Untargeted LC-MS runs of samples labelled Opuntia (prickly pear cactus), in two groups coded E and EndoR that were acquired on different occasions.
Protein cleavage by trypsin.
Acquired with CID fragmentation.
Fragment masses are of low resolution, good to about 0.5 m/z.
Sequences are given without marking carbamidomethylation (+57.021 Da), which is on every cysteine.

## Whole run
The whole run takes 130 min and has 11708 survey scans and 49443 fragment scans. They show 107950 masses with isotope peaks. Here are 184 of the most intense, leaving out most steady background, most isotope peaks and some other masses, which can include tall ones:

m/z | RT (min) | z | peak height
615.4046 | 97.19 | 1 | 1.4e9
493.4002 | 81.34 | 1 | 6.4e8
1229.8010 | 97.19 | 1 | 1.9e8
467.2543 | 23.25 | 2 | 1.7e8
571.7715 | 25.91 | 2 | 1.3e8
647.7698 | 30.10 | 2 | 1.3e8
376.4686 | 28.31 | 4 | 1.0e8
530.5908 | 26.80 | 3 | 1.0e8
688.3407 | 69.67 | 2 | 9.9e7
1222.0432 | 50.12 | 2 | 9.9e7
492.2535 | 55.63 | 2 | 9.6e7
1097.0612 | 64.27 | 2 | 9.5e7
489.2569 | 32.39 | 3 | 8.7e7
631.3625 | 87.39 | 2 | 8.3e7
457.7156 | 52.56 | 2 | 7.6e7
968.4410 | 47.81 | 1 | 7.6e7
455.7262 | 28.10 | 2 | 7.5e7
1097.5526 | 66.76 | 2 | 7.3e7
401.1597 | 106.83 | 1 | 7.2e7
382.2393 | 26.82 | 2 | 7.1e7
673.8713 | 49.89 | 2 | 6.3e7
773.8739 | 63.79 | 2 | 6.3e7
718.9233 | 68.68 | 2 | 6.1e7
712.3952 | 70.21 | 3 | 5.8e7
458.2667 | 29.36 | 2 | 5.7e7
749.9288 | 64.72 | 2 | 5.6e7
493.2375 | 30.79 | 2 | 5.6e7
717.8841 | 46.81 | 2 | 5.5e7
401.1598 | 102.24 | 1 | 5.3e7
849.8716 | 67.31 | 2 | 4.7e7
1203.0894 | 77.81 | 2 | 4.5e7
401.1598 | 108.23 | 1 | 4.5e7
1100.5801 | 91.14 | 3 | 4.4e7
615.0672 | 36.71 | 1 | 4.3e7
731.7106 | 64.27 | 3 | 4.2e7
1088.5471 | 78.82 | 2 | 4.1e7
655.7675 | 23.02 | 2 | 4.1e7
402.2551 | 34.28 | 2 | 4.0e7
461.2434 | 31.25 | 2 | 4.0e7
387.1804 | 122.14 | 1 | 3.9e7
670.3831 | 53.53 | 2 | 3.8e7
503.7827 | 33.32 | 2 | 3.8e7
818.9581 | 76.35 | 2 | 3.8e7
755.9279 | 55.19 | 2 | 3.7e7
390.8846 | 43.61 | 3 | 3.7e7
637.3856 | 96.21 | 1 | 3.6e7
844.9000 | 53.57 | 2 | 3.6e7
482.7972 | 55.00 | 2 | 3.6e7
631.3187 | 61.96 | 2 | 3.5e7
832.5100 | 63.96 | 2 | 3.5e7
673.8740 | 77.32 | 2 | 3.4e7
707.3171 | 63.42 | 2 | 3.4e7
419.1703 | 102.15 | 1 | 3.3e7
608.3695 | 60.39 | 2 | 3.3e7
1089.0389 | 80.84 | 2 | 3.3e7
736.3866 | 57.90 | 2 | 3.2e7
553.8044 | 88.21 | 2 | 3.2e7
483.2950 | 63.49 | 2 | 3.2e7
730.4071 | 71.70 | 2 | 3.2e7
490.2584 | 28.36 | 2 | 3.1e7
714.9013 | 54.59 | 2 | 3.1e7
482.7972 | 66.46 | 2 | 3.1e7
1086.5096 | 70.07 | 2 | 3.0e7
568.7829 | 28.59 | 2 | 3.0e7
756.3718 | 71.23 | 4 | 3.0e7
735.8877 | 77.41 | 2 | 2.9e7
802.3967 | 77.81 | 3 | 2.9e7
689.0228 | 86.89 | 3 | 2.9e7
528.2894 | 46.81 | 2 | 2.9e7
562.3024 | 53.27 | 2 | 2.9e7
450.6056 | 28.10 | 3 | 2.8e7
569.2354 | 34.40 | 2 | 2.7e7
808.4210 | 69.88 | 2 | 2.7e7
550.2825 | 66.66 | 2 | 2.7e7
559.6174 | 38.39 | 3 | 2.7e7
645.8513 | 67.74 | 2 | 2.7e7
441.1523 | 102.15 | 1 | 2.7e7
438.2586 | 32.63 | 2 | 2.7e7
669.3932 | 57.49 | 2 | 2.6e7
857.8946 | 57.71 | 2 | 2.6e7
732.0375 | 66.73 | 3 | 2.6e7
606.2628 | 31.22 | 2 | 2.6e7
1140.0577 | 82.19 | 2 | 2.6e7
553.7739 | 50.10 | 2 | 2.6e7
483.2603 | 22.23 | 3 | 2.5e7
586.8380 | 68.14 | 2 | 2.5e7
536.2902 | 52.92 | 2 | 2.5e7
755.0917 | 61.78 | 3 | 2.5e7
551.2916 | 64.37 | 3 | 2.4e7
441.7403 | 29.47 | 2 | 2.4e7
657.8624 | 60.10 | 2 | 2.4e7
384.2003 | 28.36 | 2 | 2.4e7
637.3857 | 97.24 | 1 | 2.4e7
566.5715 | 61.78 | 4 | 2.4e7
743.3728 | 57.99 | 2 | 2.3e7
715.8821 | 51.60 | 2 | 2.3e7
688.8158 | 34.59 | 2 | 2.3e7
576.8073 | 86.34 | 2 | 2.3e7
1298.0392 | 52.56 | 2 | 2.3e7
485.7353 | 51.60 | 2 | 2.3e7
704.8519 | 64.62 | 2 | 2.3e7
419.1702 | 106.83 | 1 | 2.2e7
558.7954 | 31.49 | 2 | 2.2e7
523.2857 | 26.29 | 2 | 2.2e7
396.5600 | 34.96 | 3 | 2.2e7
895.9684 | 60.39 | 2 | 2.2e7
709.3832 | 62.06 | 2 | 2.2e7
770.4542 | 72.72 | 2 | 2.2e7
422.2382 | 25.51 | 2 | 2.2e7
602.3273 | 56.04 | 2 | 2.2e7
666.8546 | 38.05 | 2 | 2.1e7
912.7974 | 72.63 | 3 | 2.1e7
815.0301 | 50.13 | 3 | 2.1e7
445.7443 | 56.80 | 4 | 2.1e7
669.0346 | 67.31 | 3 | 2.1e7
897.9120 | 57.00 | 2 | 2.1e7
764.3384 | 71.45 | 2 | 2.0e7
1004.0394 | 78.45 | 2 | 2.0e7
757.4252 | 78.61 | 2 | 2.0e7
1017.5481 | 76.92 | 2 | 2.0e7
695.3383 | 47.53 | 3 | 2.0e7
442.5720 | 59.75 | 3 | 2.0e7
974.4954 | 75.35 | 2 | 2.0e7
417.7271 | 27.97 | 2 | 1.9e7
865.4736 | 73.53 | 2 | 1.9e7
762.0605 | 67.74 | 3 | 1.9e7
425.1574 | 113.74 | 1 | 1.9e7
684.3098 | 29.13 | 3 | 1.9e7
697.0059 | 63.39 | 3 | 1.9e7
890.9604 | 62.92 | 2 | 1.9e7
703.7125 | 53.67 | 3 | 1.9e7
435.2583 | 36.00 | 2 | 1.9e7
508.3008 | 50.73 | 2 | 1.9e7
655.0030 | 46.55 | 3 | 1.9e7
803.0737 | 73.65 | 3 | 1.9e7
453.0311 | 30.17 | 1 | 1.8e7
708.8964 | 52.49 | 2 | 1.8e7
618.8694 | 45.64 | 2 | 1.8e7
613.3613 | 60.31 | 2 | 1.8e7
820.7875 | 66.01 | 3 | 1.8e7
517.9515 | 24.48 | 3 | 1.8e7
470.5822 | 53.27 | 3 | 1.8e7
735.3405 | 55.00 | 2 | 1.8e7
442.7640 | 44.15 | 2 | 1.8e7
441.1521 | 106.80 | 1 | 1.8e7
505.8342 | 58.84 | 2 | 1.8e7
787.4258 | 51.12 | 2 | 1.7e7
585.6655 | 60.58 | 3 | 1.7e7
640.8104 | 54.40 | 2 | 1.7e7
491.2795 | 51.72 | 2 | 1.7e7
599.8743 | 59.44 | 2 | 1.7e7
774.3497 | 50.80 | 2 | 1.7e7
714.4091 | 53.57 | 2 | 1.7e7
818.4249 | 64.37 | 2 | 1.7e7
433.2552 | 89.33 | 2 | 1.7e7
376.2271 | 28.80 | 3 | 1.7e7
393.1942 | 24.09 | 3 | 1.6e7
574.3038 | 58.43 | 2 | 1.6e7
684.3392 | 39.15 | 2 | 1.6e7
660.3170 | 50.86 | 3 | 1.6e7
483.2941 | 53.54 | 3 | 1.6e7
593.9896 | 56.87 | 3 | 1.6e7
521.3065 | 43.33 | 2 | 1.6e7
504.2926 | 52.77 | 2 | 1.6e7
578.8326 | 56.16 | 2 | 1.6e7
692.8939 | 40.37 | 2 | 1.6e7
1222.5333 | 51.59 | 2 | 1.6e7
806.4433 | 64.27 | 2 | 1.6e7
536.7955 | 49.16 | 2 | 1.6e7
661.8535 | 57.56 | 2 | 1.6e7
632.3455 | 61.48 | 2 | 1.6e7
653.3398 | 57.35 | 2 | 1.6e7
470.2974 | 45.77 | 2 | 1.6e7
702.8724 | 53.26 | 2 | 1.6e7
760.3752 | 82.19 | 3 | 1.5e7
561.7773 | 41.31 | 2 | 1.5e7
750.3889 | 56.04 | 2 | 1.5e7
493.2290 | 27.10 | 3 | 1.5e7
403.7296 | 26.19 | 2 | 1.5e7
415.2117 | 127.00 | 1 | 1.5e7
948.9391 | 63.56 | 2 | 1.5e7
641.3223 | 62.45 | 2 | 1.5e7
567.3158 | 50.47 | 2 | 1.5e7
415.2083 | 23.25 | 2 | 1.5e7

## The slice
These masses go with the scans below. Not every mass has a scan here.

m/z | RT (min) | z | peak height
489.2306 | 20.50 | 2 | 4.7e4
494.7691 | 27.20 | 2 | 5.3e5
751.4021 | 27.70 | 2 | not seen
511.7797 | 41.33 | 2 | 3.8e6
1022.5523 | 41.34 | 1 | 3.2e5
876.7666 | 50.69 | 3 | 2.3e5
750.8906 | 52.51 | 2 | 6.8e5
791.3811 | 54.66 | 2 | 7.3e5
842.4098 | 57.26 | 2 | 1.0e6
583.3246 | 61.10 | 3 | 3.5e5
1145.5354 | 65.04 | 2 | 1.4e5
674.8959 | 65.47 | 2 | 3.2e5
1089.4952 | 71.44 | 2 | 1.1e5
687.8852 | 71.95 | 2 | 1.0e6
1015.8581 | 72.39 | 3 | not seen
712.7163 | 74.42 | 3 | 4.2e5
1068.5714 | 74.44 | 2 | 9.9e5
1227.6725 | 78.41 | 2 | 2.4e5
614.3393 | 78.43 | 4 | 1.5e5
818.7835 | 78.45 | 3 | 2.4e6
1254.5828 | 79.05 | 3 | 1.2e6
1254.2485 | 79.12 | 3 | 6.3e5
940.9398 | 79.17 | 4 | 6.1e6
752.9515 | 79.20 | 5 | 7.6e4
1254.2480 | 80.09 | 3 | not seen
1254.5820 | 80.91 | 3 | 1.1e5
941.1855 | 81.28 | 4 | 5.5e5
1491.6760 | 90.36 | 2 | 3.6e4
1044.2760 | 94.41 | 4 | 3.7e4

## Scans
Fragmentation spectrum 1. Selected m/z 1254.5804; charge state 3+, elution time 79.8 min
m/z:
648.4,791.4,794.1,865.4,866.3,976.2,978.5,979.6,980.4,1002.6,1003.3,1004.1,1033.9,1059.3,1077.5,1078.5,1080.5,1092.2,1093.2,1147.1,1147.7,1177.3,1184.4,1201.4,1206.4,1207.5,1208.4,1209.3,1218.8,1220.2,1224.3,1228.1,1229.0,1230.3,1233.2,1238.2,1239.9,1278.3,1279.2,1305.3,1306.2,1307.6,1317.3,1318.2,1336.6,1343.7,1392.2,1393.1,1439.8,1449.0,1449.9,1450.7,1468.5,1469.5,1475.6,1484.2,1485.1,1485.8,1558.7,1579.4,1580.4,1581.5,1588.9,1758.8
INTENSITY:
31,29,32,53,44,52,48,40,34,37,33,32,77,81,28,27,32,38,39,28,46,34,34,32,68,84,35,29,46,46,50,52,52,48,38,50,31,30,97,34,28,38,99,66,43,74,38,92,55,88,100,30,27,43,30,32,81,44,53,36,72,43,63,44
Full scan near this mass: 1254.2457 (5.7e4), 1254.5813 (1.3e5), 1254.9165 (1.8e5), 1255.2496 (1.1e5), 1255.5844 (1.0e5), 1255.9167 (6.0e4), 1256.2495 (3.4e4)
Interpreted peaks: y7 = 794.1 | y8 = 865.4 | y9 = 978.5 | y27^3 = 1002.6 | y10 = 1077.5 | b20^2 = 1147.1 | y11 = 1206.4 | b22^2 = 1278.3 | b24^2 = 1392.2 | b25^2 = 1449.0 | y13 = 1468.5 | b26^2 = 1484.2
Suggested sequence: LCHMTLSHDNTGPDPSWDVEYVEVIAFTDNAVK picked at isotope +1
Assignment confidence: 0.35
Could also be: LCHMTLSHDNTGPDPSWDVEYVEVIAFTDN(+0.98)AVK [0.30]; LCHMTLSHDN(+0.98)TGPDPSWDVEYVEVIAFTDNAVK [0.10]

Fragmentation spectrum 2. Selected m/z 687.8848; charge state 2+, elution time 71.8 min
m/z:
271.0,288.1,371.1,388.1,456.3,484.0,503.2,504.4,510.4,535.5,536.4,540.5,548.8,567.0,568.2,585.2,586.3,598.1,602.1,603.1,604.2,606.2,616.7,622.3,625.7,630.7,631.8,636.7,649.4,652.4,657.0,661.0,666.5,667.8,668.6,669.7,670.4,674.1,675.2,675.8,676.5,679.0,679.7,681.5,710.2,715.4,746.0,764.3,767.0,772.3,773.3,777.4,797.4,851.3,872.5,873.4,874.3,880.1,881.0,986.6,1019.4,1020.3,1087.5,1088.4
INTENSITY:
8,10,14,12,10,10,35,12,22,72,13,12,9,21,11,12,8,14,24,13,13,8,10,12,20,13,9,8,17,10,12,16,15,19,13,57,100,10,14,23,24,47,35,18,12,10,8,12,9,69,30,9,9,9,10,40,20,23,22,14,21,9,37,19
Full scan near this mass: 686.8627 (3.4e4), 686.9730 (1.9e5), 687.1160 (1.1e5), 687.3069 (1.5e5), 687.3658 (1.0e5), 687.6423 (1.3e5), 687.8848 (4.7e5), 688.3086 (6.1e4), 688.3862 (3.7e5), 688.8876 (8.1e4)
Interpreted peaks: b2-NH3 = 271.0 | b2 = 288.1 | b3-H2O or y3-NH3 = 371.1 | y3 = 388.1 | y4 = 503.2 | b5-H2O = 585.2 | precursor-H2O^2 = 679.0 | y6 = 715.4 | y7 = 772.3 | b8 = 872.5 | y8 = 873.4 | y8 M+1 = 874.3 | y9 = 986.6 | y10 = 1087.5 | y10 M+1 = 1088.4
Suggested sequence: WTTLTGLVDQLK
Assignment confidence: 0.99

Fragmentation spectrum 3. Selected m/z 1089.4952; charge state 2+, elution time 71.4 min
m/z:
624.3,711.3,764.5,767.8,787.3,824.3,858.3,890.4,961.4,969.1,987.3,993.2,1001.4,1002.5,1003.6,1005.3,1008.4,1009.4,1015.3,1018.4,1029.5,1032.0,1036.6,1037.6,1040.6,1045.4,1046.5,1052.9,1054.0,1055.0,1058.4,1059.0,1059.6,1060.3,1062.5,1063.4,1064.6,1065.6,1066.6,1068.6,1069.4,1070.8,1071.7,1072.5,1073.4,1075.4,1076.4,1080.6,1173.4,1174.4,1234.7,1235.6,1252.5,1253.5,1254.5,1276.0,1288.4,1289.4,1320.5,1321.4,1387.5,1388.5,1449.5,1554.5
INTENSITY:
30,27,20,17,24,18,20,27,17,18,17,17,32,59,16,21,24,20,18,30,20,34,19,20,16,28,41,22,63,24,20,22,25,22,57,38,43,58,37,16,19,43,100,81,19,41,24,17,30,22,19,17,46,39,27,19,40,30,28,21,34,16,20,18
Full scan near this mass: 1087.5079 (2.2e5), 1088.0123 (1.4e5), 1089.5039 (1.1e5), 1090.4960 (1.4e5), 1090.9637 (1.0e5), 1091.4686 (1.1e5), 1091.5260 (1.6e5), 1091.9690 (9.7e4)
Interpreted peaks: y6 or b6-H2O = 711.3 | y7 = 824.3 | b7 = 858.3 | y8 = 961.4 | b18^2 = 1002.5 | y9 = 1018.4 | y18^2 = 1032.0 | y10-NH3 = 1058.4 | y10 = 1075.4 | y10 M+1 = 1076.4 | precursor-H2O^2 = 1080.6 | y12 = 1320.5 | y12 M+1 = 1321.4 | y13 or b13-H2O = 1449.5
Suggested sequence: DLEEEIENMGGHLNAYTSR
Assignment confidence: 0.99

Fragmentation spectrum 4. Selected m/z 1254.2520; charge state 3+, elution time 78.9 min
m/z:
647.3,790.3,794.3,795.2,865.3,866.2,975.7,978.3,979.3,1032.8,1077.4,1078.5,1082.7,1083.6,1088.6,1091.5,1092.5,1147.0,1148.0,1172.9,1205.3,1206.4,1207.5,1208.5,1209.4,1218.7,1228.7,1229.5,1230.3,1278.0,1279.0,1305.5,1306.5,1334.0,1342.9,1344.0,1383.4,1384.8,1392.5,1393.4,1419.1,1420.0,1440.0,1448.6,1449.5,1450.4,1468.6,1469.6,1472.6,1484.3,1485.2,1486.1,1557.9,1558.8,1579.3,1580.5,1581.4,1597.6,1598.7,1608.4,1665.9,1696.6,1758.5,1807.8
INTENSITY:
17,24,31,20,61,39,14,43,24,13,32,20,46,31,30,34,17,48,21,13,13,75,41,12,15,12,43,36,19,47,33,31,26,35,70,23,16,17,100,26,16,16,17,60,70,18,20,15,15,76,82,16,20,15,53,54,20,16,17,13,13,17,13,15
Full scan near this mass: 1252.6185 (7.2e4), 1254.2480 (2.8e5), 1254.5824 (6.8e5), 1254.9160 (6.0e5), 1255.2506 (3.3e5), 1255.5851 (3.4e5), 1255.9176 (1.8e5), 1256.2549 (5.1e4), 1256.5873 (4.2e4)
Interpreted peaks: y6 = 647.3 | b14^2 = 790.3 | y7 = 794.3 | y7 M+1 = 795.2 | y8 = 865.3 | y8 M+1 = 866.2 | b17^2 = 975.7 | y9 = 978.3 | y9 M+1 = 979.3 | b18^2 = 1032.8 | y10 = 1077.4 | y10 M+1 = 1078.5 | b19^2 = 1082.7 | y19^2 = 1091.5 | b20^2 = 1147.0 | y11 = 1206.4 | y11 M+1 = 1207.5 | b10 = 1209.4 | b21^2 = 1228.7 | b22^2 = 1278.0 | y12 = 1305.5 | y12 M+1 = 1306.5 | b23^2 = 1342.9 | b24^2 = 1392.5 | b25^2 = 1448.6 | y13 = 1468.6 | y13 M+1 = 1469.6 | b26^2 = 1484.3 | b27^2 = 1557.9 | b14 = 1579.3 | y14 = 1597.6 | b28^2 = 1608.4 | b29^2 = 1665.9 | y15 = 1696.6 | b31^2 = 1758.5 | b32^2 = 1807.8
Suggested sequence: LCHMTLSHDNTGPDPSWDVEYVEVIAFTDNAVK
Assignment confidence: 0.99

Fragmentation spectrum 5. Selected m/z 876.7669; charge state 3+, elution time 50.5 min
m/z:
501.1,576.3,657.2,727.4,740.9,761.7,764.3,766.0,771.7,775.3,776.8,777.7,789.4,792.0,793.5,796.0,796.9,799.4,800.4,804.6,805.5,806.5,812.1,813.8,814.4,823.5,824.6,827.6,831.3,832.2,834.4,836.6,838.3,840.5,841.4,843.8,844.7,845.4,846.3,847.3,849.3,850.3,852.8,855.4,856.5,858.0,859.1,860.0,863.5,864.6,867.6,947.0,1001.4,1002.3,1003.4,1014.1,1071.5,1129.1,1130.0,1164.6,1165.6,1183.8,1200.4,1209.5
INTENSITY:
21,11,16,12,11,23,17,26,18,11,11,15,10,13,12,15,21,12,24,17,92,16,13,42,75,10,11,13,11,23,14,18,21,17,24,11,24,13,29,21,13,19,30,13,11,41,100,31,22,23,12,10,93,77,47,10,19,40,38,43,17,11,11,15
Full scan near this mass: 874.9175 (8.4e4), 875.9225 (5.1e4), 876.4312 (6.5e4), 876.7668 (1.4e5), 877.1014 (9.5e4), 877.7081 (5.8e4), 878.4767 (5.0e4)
Interpreted peaks: y7 = 775.3 | b15^2 = 813.8 | b7 = 814.4 | y15^2 = 836.6 | y9 = 1001.4
Suggested sequence: QKENANEAAQVTENVPESIVEEAK picked at isotope +1
Assignment confidence: 0.70

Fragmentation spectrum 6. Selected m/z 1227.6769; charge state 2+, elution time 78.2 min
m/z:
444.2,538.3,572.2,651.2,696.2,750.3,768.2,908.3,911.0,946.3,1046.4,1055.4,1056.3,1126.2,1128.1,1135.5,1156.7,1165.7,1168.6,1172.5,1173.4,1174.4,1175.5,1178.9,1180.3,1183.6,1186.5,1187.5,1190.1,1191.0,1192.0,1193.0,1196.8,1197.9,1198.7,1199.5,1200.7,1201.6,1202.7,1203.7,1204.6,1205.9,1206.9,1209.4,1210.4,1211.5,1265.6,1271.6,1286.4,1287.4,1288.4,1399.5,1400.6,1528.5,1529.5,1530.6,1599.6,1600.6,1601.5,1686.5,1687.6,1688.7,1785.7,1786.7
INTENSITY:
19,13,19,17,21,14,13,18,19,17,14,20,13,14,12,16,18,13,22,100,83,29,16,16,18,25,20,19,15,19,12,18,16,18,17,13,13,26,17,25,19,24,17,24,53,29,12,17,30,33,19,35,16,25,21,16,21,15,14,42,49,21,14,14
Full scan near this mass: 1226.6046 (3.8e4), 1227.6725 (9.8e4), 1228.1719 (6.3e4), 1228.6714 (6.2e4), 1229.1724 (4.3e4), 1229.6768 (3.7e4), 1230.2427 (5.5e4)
Interpreted peaks: y4 = 444.2 | y5 = 572.2 | b6-H2O = 651.2 | b7-H2O = 750.3 | b7 = 768.2 | b9-H2O = 908.3 | y9 = 946.3 | b10 = 1055.4 | b10 M+1 = 1056.3 | b11 = 1168.6 | y11 = 1172.5 | y11 M+1 = 1173.4 | b12-NH3 = 1265.6 | y12 = 1286.4 | y13 = 1399.5 | y13 M+1 = 1400.6 | y14 = 1528.5 | y14 M+1 = 1529.5 | y15 = 1599.6 | y15 M+1 = 1600.6 | y16 = 1686.5 | y16 M+1 = 1687.6 | y17 = 1785.7 | y17 M+1 = 1786.7
Suggested sequence: SLLLELVSAELNPETGSEKPTVK
Assignment confidence: 0.99

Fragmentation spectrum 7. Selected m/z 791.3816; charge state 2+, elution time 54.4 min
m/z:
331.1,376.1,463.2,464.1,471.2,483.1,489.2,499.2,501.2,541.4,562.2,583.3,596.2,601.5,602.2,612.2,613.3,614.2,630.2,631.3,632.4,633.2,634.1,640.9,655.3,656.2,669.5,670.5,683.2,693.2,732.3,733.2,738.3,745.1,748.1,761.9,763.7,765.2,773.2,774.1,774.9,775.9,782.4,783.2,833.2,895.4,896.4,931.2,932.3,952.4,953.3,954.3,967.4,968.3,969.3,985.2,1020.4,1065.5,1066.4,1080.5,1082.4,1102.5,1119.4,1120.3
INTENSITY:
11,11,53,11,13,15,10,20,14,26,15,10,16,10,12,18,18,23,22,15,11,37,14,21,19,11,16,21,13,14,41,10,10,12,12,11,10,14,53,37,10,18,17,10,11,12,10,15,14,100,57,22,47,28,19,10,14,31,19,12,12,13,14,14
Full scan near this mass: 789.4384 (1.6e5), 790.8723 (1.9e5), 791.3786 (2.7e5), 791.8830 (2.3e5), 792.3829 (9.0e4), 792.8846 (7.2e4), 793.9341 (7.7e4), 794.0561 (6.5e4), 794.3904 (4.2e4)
Interpreted peaks: b3 = 331.1 | y3 = 376.1 | y4 = 463.2 | y4 M+1 = 464.1 | a4 = 489.2 | b4-H2O = 499.2 | y5 = 562.2 | a5 = 602.2 | b5-H2O = 612.2 | b5 = 630.2 | y6 = 633.2 | y6 M+1 = 634.1 | y7 = 732.3 | y7 M+1 = 733.2 | precursor-H2O^2 = 782.4 | y8 = 895.4 | y9 = 952.4 | y9 M+1 = 953.3 | b9 = 1020.4 | y10 = 1065.5 | y10 M+1 = 1066.4 | b10-NH3 = 1102.5 | b10 = 1119.4
Suggested sequence: ESNWIGYVAVSNDK
Assignment confidence: 0.99

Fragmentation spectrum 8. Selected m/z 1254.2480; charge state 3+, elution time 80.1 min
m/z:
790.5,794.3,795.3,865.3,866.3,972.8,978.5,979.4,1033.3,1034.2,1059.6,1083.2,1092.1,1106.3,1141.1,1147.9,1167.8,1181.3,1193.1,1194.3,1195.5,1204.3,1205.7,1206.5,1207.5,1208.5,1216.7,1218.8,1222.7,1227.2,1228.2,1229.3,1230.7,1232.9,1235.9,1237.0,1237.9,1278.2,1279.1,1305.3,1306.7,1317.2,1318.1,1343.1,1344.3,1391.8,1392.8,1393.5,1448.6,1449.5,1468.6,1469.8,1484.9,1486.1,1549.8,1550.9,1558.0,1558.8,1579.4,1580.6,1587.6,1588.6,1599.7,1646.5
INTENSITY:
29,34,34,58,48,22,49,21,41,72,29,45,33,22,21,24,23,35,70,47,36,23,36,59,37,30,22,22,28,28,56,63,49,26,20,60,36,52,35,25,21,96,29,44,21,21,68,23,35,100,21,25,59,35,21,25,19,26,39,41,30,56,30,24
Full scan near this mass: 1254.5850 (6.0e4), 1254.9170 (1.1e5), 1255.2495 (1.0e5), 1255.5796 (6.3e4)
Same precursor as scan 4. The peaks in common include scan 4's b22^2, b25^2, b27^2, y7, y8, y9, y11 and y13.
Interpreted peaks: b14^2 = 790.5 | y7 = 794.3 | y8 = 865.3 | y9 = 978.5 | y9 M+1 = 979.4 | b18^2 = 1033.3 | b32^3 = 1205.7 | y11 = 1206.5 | y11 M+1 = 1207.5 | b21^2 = 1228.2 | b22^2 = 1278.2 | b24^2 = 1391.8 | b25^2 = 1448.6 | y13 = 1468.6 | b27^2 = 1558.0 | b14 = 1579.4 | b14 M+1 = 1580.6
Suggested sequence: LCHMTLSHDNTGPDPSWDVEYVEVIAFTDNAVK
Assignment confidence: 0.90

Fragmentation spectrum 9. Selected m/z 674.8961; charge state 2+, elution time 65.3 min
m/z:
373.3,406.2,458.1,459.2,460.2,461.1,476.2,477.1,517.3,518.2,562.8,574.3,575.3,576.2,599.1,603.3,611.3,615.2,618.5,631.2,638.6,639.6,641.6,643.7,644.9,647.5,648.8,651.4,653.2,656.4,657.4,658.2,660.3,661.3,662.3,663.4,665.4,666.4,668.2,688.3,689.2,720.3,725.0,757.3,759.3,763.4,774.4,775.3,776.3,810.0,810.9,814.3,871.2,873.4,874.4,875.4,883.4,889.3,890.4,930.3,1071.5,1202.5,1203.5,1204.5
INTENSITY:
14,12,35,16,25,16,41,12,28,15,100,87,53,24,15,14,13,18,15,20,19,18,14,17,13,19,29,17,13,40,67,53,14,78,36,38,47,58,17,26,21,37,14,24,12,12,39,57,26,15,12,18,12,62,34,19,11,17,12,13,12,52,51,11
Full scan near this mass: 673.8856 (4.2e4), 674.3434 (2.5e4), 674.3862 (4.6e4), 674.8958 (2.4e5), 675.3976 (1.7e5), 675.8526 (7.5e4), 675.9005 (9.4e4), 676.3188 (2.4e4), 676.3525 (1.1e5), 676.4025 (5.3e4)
Interpreted peaks: y3 = 373.3 | b5-H2O = 458.1 | y4 = 460.2 | b5 = 476.2 | b5 M+1 = 477.1 | y5 = 517.3 | y6 = 574.3 | y7 = 661.3 | y7 M+1 = 662.3 | b7 = 688.3 | b8-H2O or y8-NH3 = 757.3 | y8 = 774.4 | b8 = 775.3 | b8 M+1 = 776.3 | b9-H2O = 814.3 | y9 = 873.4 | y9 M+1 = 874.4 | b10 = 889.3 | b12-H2O = 1071.5 | b13 = 1202.5
Suggested sequence: GAFTVVLSGGSLIK
Assignment confidence: 0.99

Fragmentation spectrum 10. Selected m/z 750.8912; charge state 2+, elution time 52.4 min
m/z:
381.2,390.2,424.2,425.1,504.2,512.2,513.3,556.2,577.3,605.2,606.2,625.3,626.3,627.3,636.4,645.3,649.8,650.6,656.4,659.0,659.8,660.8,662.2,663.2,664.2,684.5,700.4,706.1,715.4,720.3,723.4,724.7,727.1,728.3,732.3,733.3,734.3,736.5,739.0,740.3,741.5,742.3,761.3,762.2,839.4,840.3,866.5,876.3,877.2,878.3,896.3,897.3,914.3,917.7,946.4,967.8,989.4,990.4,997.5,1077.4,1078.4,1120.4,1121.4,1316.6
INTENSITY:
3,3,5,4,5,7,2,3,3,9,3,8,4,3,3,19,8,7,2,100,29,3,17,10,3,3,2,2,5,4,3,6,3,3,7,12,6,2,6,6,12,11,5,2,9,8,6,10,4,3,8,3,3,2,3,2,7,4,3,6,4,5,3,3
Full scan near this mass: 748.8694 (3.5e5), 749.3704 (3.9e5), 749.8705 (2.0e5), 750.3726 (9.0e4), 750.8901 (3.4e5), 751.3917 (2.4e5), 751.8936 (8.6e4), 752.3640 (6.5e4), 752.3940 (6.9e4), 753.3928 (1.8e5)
Interpreted peaks: b4 = 381.2 | y3 = 390.2 | y4 = 504.2 | b5 = 512.2 | b5 M+1 = 513.3 | y5 = 605.2 | y5 M+1 = 606.2 | b6 = 625.3 | b6 M+1 = 626.3 | y6-NH3 = 645.3 | y12^2 = 659.0 | y6 = 662.2 | b7 = 740.3 | precursor-H2O^2 = 741.5 | y7 = 761.3 | y7 M+1 = 762.2 | b8 = 839.4 | y8 = 876.3 | y8 M+1 = 877.2 | y9 = 989.4 | y9 M+1 = 990.4 | b10 = 997.5 | y10 = 1120.4 | y10 M+1 = 1121.4 | y12 = 1316.6
Suggested sequence: ALPVMIDVGTNNEK
Assignment confidence: 0.99

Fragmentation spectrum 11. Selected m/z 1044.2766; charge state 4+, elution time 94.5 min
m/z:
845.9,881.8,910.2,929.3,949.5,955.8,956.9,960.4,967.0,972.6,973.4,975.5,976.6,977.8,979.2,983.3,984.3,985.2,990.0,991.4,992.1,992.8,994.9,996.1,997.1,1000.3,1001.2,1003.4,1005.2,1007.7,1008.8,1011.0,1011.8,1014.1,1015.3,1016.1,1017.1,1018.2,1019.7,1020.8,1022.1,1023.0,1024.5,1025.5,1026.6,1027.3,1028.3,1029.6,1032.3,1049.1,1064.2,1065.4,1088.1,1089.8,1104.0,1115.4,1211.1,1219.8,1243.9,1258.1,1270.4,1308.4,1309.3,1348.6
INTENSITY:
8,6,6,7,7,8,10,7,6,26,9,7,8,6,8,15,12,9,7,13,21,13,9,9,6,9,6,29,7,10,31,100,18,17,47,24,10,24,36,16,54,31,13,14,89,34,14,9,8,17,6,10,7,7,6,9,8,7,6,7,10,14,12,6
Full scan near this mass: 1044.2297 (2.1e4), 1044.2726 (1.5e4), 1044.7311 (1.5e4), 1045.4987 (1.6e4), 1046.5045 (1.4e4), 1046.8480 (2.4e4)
Interpreted peaks: nothing assigned
Suggested sequence: no peptide assigned

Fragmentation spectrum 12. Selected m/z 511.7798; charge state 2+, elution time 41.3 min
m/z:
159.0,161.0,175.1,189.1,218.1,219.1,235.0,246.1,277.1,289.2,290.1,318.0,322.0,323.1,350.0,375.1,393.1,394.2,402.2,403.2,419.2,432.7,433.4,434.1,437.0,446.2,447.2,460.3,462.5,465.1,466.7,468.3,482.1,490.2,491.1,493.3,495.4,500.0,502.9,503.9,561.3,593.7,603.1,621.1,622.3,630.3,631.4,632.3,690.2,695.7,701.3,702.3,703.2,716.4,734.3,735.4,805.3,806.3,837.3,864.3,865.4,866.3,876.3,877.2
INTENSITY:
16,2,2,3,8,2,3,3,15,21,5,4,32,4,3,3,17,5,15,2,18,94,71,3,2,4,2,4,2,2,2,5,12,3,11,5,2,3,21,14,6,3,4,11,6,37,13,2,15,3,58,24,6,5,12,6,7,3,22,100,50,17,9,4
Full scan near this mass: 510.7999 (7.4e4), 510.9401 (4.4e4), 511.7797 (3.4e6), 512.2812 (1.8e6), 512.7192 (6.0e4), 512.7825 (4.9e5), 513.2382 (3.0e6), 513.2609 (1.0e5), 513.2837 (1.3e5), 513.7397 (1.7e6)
Interpreted peaks: b2 = 159.0 | y2 = 218.1 | y3 = 289.2 | b3 = 322.0 | b4-H2O = 375.1 | b4 = 393.1 | b4 M+1 = 394.2 | y4 = 402.2 | y4 M+1 = 403.2 | y8^2 = 432.7 | precursor-H2O^2 = 502.9 | b6-H2O = 603.1 | b6 = 621.1 | y6 = 630.3 | y6 M+1 = 631.4 | y7 = 701.3 | y7 M+1 = 702.3 | b7-H2O = 716.4 | b7 = 734.3 | b7 M+1 = 735.4 | b8 = 805.3 | b8 M+1 = 806.3 | y8 = 864.3 | y8 M+1 = 865.4 | b9 = 876.3 | b9 M+1 = 877.2
Suggested sequence: SAYADLIAAK
Assignment confidence: 0.99

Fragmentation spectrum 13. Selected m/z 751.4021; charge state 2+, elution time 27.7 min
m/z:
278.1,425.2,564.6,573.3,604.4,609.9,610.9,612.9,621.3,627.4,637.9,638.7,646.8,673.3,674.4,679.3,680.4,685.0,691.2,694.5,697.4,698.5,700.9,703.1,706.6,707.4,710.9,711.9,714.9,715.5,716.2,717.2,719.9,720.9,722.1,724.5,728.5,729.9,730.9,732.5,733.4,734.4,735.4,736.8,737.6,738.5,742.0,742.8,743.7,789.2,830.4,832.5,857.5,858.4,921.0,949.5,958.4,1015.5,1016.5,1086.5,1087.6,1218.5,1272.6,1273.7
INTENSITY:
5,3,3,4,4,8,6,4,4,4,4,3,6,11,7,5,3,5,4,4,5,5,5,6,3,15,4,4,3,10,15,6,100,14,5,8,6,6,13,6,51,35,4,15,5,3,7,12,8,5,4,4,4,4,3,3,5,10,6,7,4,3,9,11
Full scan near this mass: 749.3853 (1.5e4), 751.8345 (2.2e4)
Interpreted peaks: y5 = 573.3 | b7-H2O = 627.4 | y8 = 857.5 | y9 = 958.4 | y10 = 1015.5 | y10 M+1 = 1016.5 | y11 = 1086.5 | y11 M+1 = 1087.6 | y13 = 1272.6
Suggested sequence: TKGEAGTGNIVEAVR
Assignment confidence: 0.90

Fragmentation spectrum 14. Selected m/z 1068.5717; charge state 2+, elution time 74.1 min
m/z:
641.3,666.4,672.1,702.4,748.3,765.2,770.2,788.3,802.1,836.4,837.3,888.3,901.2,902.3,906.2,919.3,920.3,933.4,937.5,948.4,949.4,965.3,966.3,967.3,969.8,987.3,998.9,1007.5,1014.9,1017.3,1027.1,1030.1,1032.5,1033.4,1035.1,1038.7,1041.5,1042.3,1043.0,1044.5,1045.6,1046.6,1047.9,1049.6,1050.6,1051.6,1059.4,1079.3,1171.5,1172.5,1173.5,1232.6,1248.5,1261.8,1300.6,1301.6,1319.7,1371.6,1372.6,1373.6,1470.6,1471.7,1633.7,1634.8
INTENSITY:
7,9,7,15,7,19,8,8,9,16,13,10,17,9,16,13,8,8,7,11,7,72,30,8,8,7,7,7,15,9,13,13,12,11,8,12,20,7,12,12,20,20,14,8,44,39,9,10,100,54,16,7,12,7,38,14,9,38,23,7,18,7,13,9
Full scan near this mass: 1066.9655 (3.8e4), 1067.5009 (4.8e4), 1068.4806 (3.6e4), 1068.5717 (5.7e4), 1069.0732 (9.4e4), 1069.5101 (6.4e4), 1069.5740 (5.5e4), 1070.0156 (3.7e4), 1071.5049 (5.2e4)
Interpreted peaks: y6 = 702.4 | b6-NH3 = 748.3 | b6 = 765.2 | b7 = 836.4 | y8 = 888.3 | a8 = 937.5 | b8-NH3 = 948.4 | b8-NH3 M+1 = 949.4 | b8 = 965.3 | b8 M+1 = 966.3 | y9 = 987.3 | precursor-H2O^2 = 1059.4 | y11 = 1171.5 | y11 M+1 = 1172.5 | b11 = 1248.5 | y12 = 1300.6 | y12 M+1 = 1301.6 | y13 = 1371.6 | y13 M+1 = 1372.6 | y14 = 1470.6 | y14 M+1 = 1471.7 | y15 = 1633.7 | y15 M+1 = 1634.8
Suggested sequence: FQQVYVAEPSVADTISILR
Assignment confidence: 0.99

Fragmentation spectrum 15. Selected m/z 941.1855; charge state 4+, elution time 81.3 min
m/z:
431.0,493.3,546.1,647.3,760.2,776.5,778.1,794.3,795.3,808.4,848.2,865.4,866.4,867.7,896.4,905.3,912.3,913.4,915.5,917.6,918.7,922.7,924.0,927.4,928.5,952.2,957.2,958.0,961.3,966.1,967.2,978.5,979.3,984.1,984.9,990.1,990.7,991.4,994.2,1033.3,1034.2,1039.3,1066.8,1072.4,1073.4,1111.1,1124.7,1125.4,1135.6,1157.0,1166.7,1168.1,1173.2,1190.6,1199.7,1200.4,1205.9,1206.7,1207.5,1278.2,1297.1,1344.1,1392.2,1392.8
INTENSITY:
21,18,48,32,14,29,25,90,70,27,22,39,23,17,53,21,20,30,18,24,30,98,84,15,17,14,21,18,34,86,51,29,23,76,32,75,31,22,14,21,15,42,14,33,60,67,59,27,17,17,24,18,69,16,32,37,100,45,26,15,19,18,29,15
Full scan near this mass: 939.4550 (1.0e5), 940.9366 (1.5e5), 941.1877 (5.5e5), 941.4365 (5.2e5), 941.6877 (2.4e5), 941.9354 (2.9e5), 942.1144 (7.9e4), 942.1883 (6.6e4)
Interpreted peaks: y4 = 431.0 | y5 = 546.1 | y6 = 647.3 | y7 = 794.3 | y8 = 865.4 | y8 M+1 = 866.4 | b24^3 = 928.5 | y9 = 978.5 | b26^3 = 990.1 | b29^3 = 1111.1 | b32^3 = 1205.9 | b22^2 = 1278.2 | b24^2 = 1392.2
Suggested sequence: LCHMTLSHDNTGPDPSWDVEYVEVIAFTDNAVK picked at isotope +1
Assignment confidence: 0.40
Could also be: LCHMTLSHDN(+0.98)TGPDPSWDVEYVEVIAFTDNAVK [0.35]
The extra dalton could be deamidation or an isotope peak.

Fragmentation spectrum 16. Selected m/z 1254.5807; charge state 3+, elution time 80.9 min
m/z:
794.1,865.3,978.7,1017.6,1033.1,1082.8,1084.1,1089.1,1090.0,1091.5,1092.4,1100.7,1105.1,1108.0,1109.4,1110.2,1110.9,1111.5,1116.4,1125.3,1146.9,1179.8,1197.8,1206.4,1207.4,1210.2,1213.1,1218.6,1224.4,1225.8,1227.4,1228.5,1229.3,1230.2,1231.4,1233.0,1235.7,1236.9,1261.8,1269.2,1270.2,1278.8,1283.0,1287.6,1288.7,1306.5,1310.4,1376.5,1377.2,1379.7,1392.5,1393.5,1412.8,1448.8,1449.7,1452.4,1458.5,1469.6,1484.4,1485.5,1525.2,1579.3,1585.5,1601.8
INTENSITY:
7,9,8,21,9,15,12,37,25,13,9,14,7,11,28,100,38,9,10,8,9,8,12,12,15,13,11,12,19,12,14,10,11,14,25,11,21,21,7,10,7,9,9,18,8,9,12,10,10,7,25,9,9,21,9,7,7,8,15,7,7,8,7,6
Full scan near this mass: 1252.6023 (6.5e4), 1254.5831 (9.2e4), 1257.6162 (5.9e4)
Interpreted peaks: y8 = 865.3 | y9 = 978.7 | b18^2 = 1033.1 | b19^2 or y19-H2O^2 = 1082.8 | y19^2 = 1091.5 | b29^3 = 1110.9 | b20^2 = 1146.9 | y21^2 = 1197.8 | b22-H2O^2 = 1269.2 | b11 = 1310.4 | b24^2 = 1392.5 | b25^2 = 1448.8 | b26^2 = 1484.4
Suggested sequence: LCHMTLSHDNTGPDPSWDVEYVEVIAFTDNAVK picked at isotope +1
Assignment confidence: 0.75

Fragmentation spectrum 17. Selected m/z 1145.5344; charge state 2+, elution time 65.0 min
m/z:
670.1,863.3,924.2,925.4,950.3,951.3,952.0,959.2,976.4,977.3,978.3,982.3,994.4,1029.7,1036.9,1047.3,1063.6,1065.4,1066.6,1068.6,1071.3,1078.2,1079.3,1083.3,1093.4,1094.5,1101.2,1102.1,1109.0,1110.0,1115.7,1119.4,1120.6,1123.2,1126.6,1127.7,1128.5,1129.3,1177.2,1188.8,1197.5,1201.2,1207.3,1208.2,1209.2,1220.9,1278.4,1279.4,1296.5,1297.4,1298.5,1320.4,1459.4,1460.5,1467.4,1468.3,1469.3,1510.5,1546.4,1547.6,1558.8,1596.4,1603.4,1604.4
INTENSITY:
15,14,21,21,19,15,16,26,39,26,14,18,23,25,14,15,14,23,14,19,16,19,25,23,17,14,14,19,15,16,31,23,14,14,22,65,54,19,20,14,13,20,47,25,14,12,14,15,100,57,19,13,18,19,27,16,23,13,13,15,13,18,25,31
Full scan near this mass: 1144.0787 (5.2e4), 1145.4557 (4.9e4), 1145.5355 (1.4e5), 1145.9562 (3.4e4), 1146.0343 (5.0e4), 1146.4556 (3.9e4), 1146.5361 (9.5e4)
Interpreted peaks: b7-NH3 = 670.1 | y10 = 924.2 | b10-H2O = 976.4 | b10 = 994.4 | y11 = 1071.3 | y13 = 1296.5 | y13 M+1 = 1297.4 | y14 = 1459.4 | y14 M+1 = 1460.5 | y15 = 1546.4
Suggested sequence: GAFINALGSYPQFGTSGSSDDAK
Assignment confidence: 0.90

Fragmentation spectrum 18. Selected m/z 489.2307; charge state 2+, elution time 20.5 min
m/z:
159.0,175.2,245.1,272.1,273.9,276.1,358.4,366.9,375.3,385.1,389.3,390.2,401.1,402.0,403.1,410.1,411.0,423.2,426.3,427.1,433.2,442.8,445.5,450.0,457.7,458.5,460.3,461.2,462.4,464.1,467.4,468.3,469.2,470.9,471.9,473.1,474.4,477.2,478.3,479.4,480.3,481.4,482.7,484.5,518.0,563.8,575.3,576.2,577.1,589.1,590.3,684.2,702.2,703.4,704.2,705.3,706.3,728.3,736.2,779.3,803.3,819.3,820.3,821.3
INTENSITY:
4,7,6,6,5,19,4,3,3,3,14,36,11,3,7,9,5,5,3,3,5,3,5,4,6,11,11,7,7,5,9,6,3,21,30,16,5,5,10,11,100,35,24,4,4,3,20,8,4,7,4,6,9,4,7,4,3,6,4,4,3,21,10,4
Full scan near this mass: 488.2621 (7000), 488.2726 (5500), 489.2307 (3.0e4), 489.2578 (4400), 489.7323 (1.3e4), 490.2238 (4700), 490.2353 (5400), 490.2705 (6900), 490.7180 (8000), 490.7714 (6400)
Interpreted peaks: b2 = 159.0 | y1 = 175.2 | y2 = 276.1 | b4-H2O = 385.1 | y3 = 389.3 | y7-H2O^2 = 401.1 | b4 = 403.1 | y7^2 = 410.1 | y4 = 460.3 | precursor-H2O^2 = 480.3 | b5 = 518.0 | y5 = 575.3 | y5 M+1 = 576.2 | b6 = 589.1 | b7-H2O = 684.2 | b7 = 702.2 | b7 M+1 = 703.4 | y6 = 704.2 | y6 M+1 = 705.3 | b8 = 803.3 | y7 = 819.3 | y7 M+1 = 820.3
Suggested sequence: GTDEDALTR
Assignment confidence: 0.99

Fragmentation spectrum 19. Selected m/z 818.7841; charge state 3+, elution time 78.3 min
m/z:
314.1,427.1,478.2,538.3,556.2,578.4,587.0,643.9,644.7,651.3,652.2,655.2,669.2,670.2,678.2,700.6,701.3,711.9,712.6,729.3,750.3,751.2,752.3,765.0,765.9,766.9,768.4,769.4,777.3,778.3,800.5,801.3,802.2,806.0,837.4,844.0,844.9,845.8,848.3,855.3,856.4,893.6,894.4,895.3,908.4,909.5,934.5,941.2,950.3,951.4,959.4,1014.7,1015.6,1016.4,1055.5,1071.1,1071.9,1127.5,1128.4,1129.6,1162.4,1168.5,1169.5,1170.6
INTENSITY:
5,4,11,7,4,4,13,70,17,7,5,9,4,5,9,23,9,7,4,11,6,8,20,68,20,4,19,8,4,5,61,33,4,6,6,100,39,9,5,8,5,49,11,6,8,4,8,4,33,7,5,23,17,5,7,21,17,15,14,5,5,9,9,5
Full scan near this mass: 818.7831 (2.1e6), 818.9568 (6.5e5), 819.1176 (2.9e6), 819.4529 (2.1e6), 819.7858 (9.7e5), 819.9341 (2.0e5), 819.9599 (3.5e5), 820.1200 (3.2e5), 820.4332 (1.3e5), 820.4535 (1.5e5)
Same neutral mass as scan 6, at another charge and at about the same time. The peaks in common include that scan's b7, b10 and b11.
Interpreted peaks: b3 = 314.1 | b5 = 556.2 | y11^2 = 587.0 | y12^2 = 643.9 | b6-H2O = 651.3 | b6 = 669.2 | y13^2 = 700.6 | y6 = 701.3 | b7-H2O = 750.3 | y21^3 = 752.3 | y14^2 = 765.0 | b7 = 768.4 | b7 M+1 = 769.4 | y15^2 = 800.5 | b8-H2O = 837.4 | y16^2 = 844.0 | b8 = 855.3 | b8 M+1 = 856.4 | y17^2 = 893.6 | b9-H2O = 908.4 | b9-H2O M+1 = 909.5 | y18^2 = 950.3 | y19^2 = 1014.7 | b10 = 1055.5 | y20^2 = 1071.1 | y21^2 = 1127.5 | b11 = 1168.5 | b11 M+1 = 1169.5
Suggested sequence: SLLLELVSAELNPETGSEKPTVK
Assignment confidence: 0.99

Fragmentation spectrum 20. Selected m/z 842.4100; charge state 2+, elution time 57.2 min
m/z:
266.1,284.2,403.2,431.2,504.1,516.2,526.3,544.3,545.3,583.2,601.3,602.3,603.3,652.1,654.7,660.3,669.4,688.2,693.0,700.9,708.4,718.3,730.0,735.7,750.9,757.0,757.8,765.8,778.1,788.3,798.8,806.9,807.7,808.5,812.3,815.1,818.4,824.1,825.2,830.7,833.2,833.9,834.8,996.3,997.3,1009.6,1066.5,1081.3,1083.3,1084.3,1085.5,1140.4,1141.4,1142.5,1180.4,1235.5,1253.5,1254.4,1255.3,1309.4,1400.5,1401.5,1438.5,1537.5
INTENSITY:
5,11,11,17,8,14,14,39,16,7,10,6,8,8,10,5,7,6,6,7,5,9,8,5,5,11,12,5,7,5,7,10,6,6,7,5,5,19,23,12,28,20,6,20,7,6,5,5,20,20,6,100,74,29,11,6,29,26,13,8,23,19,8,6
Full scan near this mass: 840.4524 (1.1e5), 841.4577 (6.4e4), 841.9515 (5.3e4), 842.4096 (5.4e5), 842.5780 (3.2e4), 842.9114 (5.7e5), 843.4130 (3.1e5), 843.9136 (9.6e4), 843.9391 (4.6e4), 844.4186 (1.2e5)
Interpreted peaks: b3-H2O = 266.1 | b3 = 284.2 | a4 = 403.2 | b4 = 431.2 | y4 = 504.1 | a5 = 516.2 | b5-H2O = 526.3 | b5 = 544.3 | b5 M+1 = 545.3 | b6-H2O = 583.2 | b6 = 601.3 | y5 = 603.3 | a7 = 660.3 | b7 = 688.2 | y12^2 = 700.9 | y6 = 718.3 | y14^2 = 798.8 | y8 = 996.3 | y8 M+1 = 997.3 | y9-NH3 = 1066.5 | b10 = 1081.3 | y9 = 1083.3 | y10 = 1140.4 | y10 M+1 = 1141.4 | b11 = 1180.4 | y11-H2O = 1235.5 | y11 = 1253.5 | y11 M+1 = 1254.4 | b12 = 1309.4 | y12 = 1400.5 | y12 M+1 = 1401.5 | b13 = 1438.5 | b14 = 1537.5
Suggested sequence: SPVFLGSYDDVEEVK
Assignment confidence: 0.95
Could also be: SPVFLGSYDDVEDIK [0.05]
Different peptides fit this precursor.

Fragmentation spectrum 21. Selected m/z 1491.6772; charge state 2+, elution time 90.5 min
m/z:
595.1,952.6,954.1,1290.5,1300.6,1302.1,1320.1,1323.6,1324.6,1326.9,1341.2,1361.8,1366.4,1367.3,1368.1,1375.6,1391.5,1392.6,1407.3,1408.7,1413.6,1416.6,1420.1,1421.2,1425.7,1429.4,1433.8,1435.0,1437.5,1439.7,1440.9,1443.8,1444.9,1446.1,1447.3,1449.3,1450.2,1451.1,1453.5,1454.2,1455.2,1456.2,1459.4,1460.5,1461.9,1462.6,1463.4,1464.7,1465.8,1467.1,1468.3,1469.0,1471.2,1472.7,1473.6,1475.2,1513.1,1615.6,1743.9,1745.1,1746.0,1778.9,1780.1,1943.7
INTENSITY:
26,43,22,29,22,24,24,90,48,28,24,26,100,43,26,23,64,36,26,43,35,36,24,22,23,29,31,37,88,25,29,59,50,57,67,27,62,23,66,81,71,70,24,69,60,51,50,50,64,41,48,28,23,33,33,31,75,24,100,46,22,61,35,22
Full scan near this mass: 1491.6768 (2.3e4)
Interpreted peaks: y5 = 595.1 | b12-NH3 = 1300.6 | y12 = 1391.5 | y12 M+1 = 1392.6 | y25-H2O^2 = 1425.7 | y25^2 = 1435.0 | y15 = 1778.9 | y15 M+1 = 1780.1
Suggested sequence: LTEGPWTDTMANWSPDGEWIVFASDR picked at isotope +1
Assignment confidence: 0.50

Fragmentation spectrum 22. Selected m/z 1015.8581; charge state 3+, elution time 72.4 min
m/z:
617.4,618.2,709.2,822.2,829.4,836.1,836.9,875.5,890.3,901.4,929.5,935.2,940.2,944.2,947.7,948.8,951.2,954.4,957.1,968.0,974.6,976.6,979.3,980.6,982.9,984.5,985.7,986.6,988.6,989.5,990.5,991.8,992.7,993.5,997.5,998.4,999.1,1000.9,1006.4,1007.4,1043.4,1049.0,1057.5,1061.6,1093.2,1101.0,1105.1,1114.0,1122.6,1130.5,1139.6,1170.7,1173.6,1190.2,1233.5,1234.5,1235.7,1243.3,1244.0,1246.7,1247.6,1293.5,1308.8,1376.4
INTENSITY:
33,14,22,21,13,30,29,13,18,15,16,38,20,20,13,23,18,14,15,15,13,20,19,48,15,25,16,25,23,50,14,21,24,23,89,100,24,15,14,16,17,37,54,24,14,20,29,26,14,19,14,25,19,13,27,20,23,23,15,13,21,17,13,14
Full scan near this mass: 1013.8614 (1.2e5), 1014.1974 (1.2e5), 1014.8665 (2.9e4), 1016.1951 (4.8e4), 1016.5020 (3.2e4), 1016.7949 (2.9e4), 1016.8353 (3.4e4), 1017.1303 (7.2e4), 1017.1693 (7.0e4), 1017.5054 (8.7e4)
Interpreted peaks: nothing assigned
Suggested sequence: unknown

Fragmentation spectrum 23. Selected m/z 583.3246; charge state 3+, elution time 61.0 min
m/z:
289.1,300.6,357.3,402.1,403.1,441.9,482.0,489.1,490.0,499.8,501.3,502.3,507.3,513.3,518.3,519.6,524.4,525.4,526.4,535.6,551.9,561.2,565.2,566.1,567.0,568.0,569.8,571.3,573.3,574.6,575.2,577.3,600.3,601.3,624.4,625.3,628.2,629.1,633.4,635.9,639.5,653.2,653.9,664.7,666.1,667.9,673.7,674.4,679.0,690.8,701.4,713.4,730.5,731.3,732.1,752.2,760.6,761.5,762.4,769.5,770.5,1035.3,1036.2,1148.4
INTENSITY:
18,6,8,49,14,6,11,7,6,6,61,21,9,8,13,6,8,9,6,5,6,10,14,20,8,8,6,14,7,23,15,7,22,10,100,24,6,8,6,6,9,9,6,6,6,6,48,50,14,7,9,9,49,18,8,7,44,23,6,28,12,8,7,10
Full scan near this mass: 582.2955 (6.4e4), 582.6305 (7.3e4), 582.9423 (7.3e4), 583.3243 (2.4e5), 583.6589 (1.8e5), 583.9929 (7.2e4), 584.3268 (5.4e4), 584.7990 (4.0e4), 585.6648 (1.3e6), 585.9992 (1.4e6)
Interpreted peaks: y2 = 289.1 | y5^2 = 300.6 | y6^2 = 357.3 | y3 = 402.1 | y3 M+1 = 403.1 | y4 = 501.3 | y4 M+1 = 502.3 | y13^3 = 507.3 | b9^2 = 518.3 | b10^2 = 574.6 | y5 = 600.3 | y5 M+1 = 601.3 | b11^2 = 624.4 | b12^2 = 673.7 | y12^2 = 679.0 | y6 = 713.4 | b13^2 = 730.5 | y13^2 = 760.6 | b9 = 1035.3 | b9 M+1 = 1036.2 | b10 = 1148.4
Suggested sequence: DIYTGDKLEIVVLNR
Assignment confidence: 0.99

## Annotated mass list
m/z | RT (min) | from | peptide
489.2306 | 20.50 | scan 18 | GTDEDALTR
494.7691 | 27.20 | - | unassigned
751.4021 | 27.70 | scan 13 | TKGEAGTGNIVEAVR
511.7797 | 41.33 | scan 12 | SAYADLIAAK
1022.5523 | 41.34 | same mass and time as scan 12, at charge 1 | SAYADLIAAK
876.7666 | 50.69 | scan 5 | QKENANEAAQVTENVPESIVEEAK picked at isotope +1 (uncertain)
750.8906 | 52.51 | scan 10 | ALPVMIDVGTNNEK
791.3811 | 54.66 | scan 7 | ESNWIGYVAVSNDK
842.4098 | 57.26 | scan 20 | SPVFLGSYDDVEEVK
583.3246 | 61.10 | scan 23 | DIYTGDKLEIVVLNR
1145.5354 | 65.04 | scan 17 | GAFINALGSYPQFGTSGSSDDAK
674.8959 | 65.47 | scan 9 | GAFTVVLSGGSLIK
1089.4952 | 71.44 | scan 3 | DLEEEIENMGGHLNAYTSR
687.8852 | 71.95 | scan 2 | WTTLTGLVDQLK
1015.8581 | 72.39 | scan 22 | unassigned
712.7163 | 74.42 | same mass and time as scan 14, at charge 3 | FQQVYVAEPSVADTISILR
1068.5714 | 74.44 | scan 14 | FQQVYVAEPSVADTISILR
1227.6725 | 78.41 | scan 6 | SLLLELVSAELNPETGSEKPTVK
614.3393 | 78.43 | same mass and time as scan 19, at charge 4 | SLLLELVSAELNPETGSEKPTVK
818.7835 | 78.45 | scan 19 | SLLLELVSAELNPETGSEKPTVK
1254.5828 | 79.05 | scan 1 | LCHMTLSHDNTGPDPSWDVEYVEVIAFTDNAVK picked at isotope +1 (only a guess)
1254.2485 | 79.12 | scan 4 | LCHMTLSHDNTGPDPSWDVEYVEVIAFTDNAVK
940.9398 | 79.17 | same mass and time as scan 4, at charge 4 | LCHMTLSHDNTGPDPSWDVEYVEVIAFTDNAVK
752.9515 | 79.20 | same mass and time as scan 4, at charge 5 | LCHMTLSHDNTGPDPSWDVEYVEVIAFTDNAVK
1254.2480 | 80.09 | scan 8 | LCHMTLSHDNTGPDPSWDVEYVEVIAFTDNAVK
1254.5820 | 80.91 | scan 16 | LCHMTLSHDNTGPDPSWDVEYVEVIAFTDNAVK picked at isotope +1 (uncertain)
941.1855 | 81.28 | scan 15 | LCHMTLSHDNTGPDPSWDVEYVEVIAFTDNAVK picked at isotope +1 (only a guess)
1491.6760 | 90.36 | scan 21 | LTEGPWTDTMANWSPDGEWIVFASDR picked at isotope +1 (only a guess)
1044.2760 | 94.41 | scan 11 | unassigned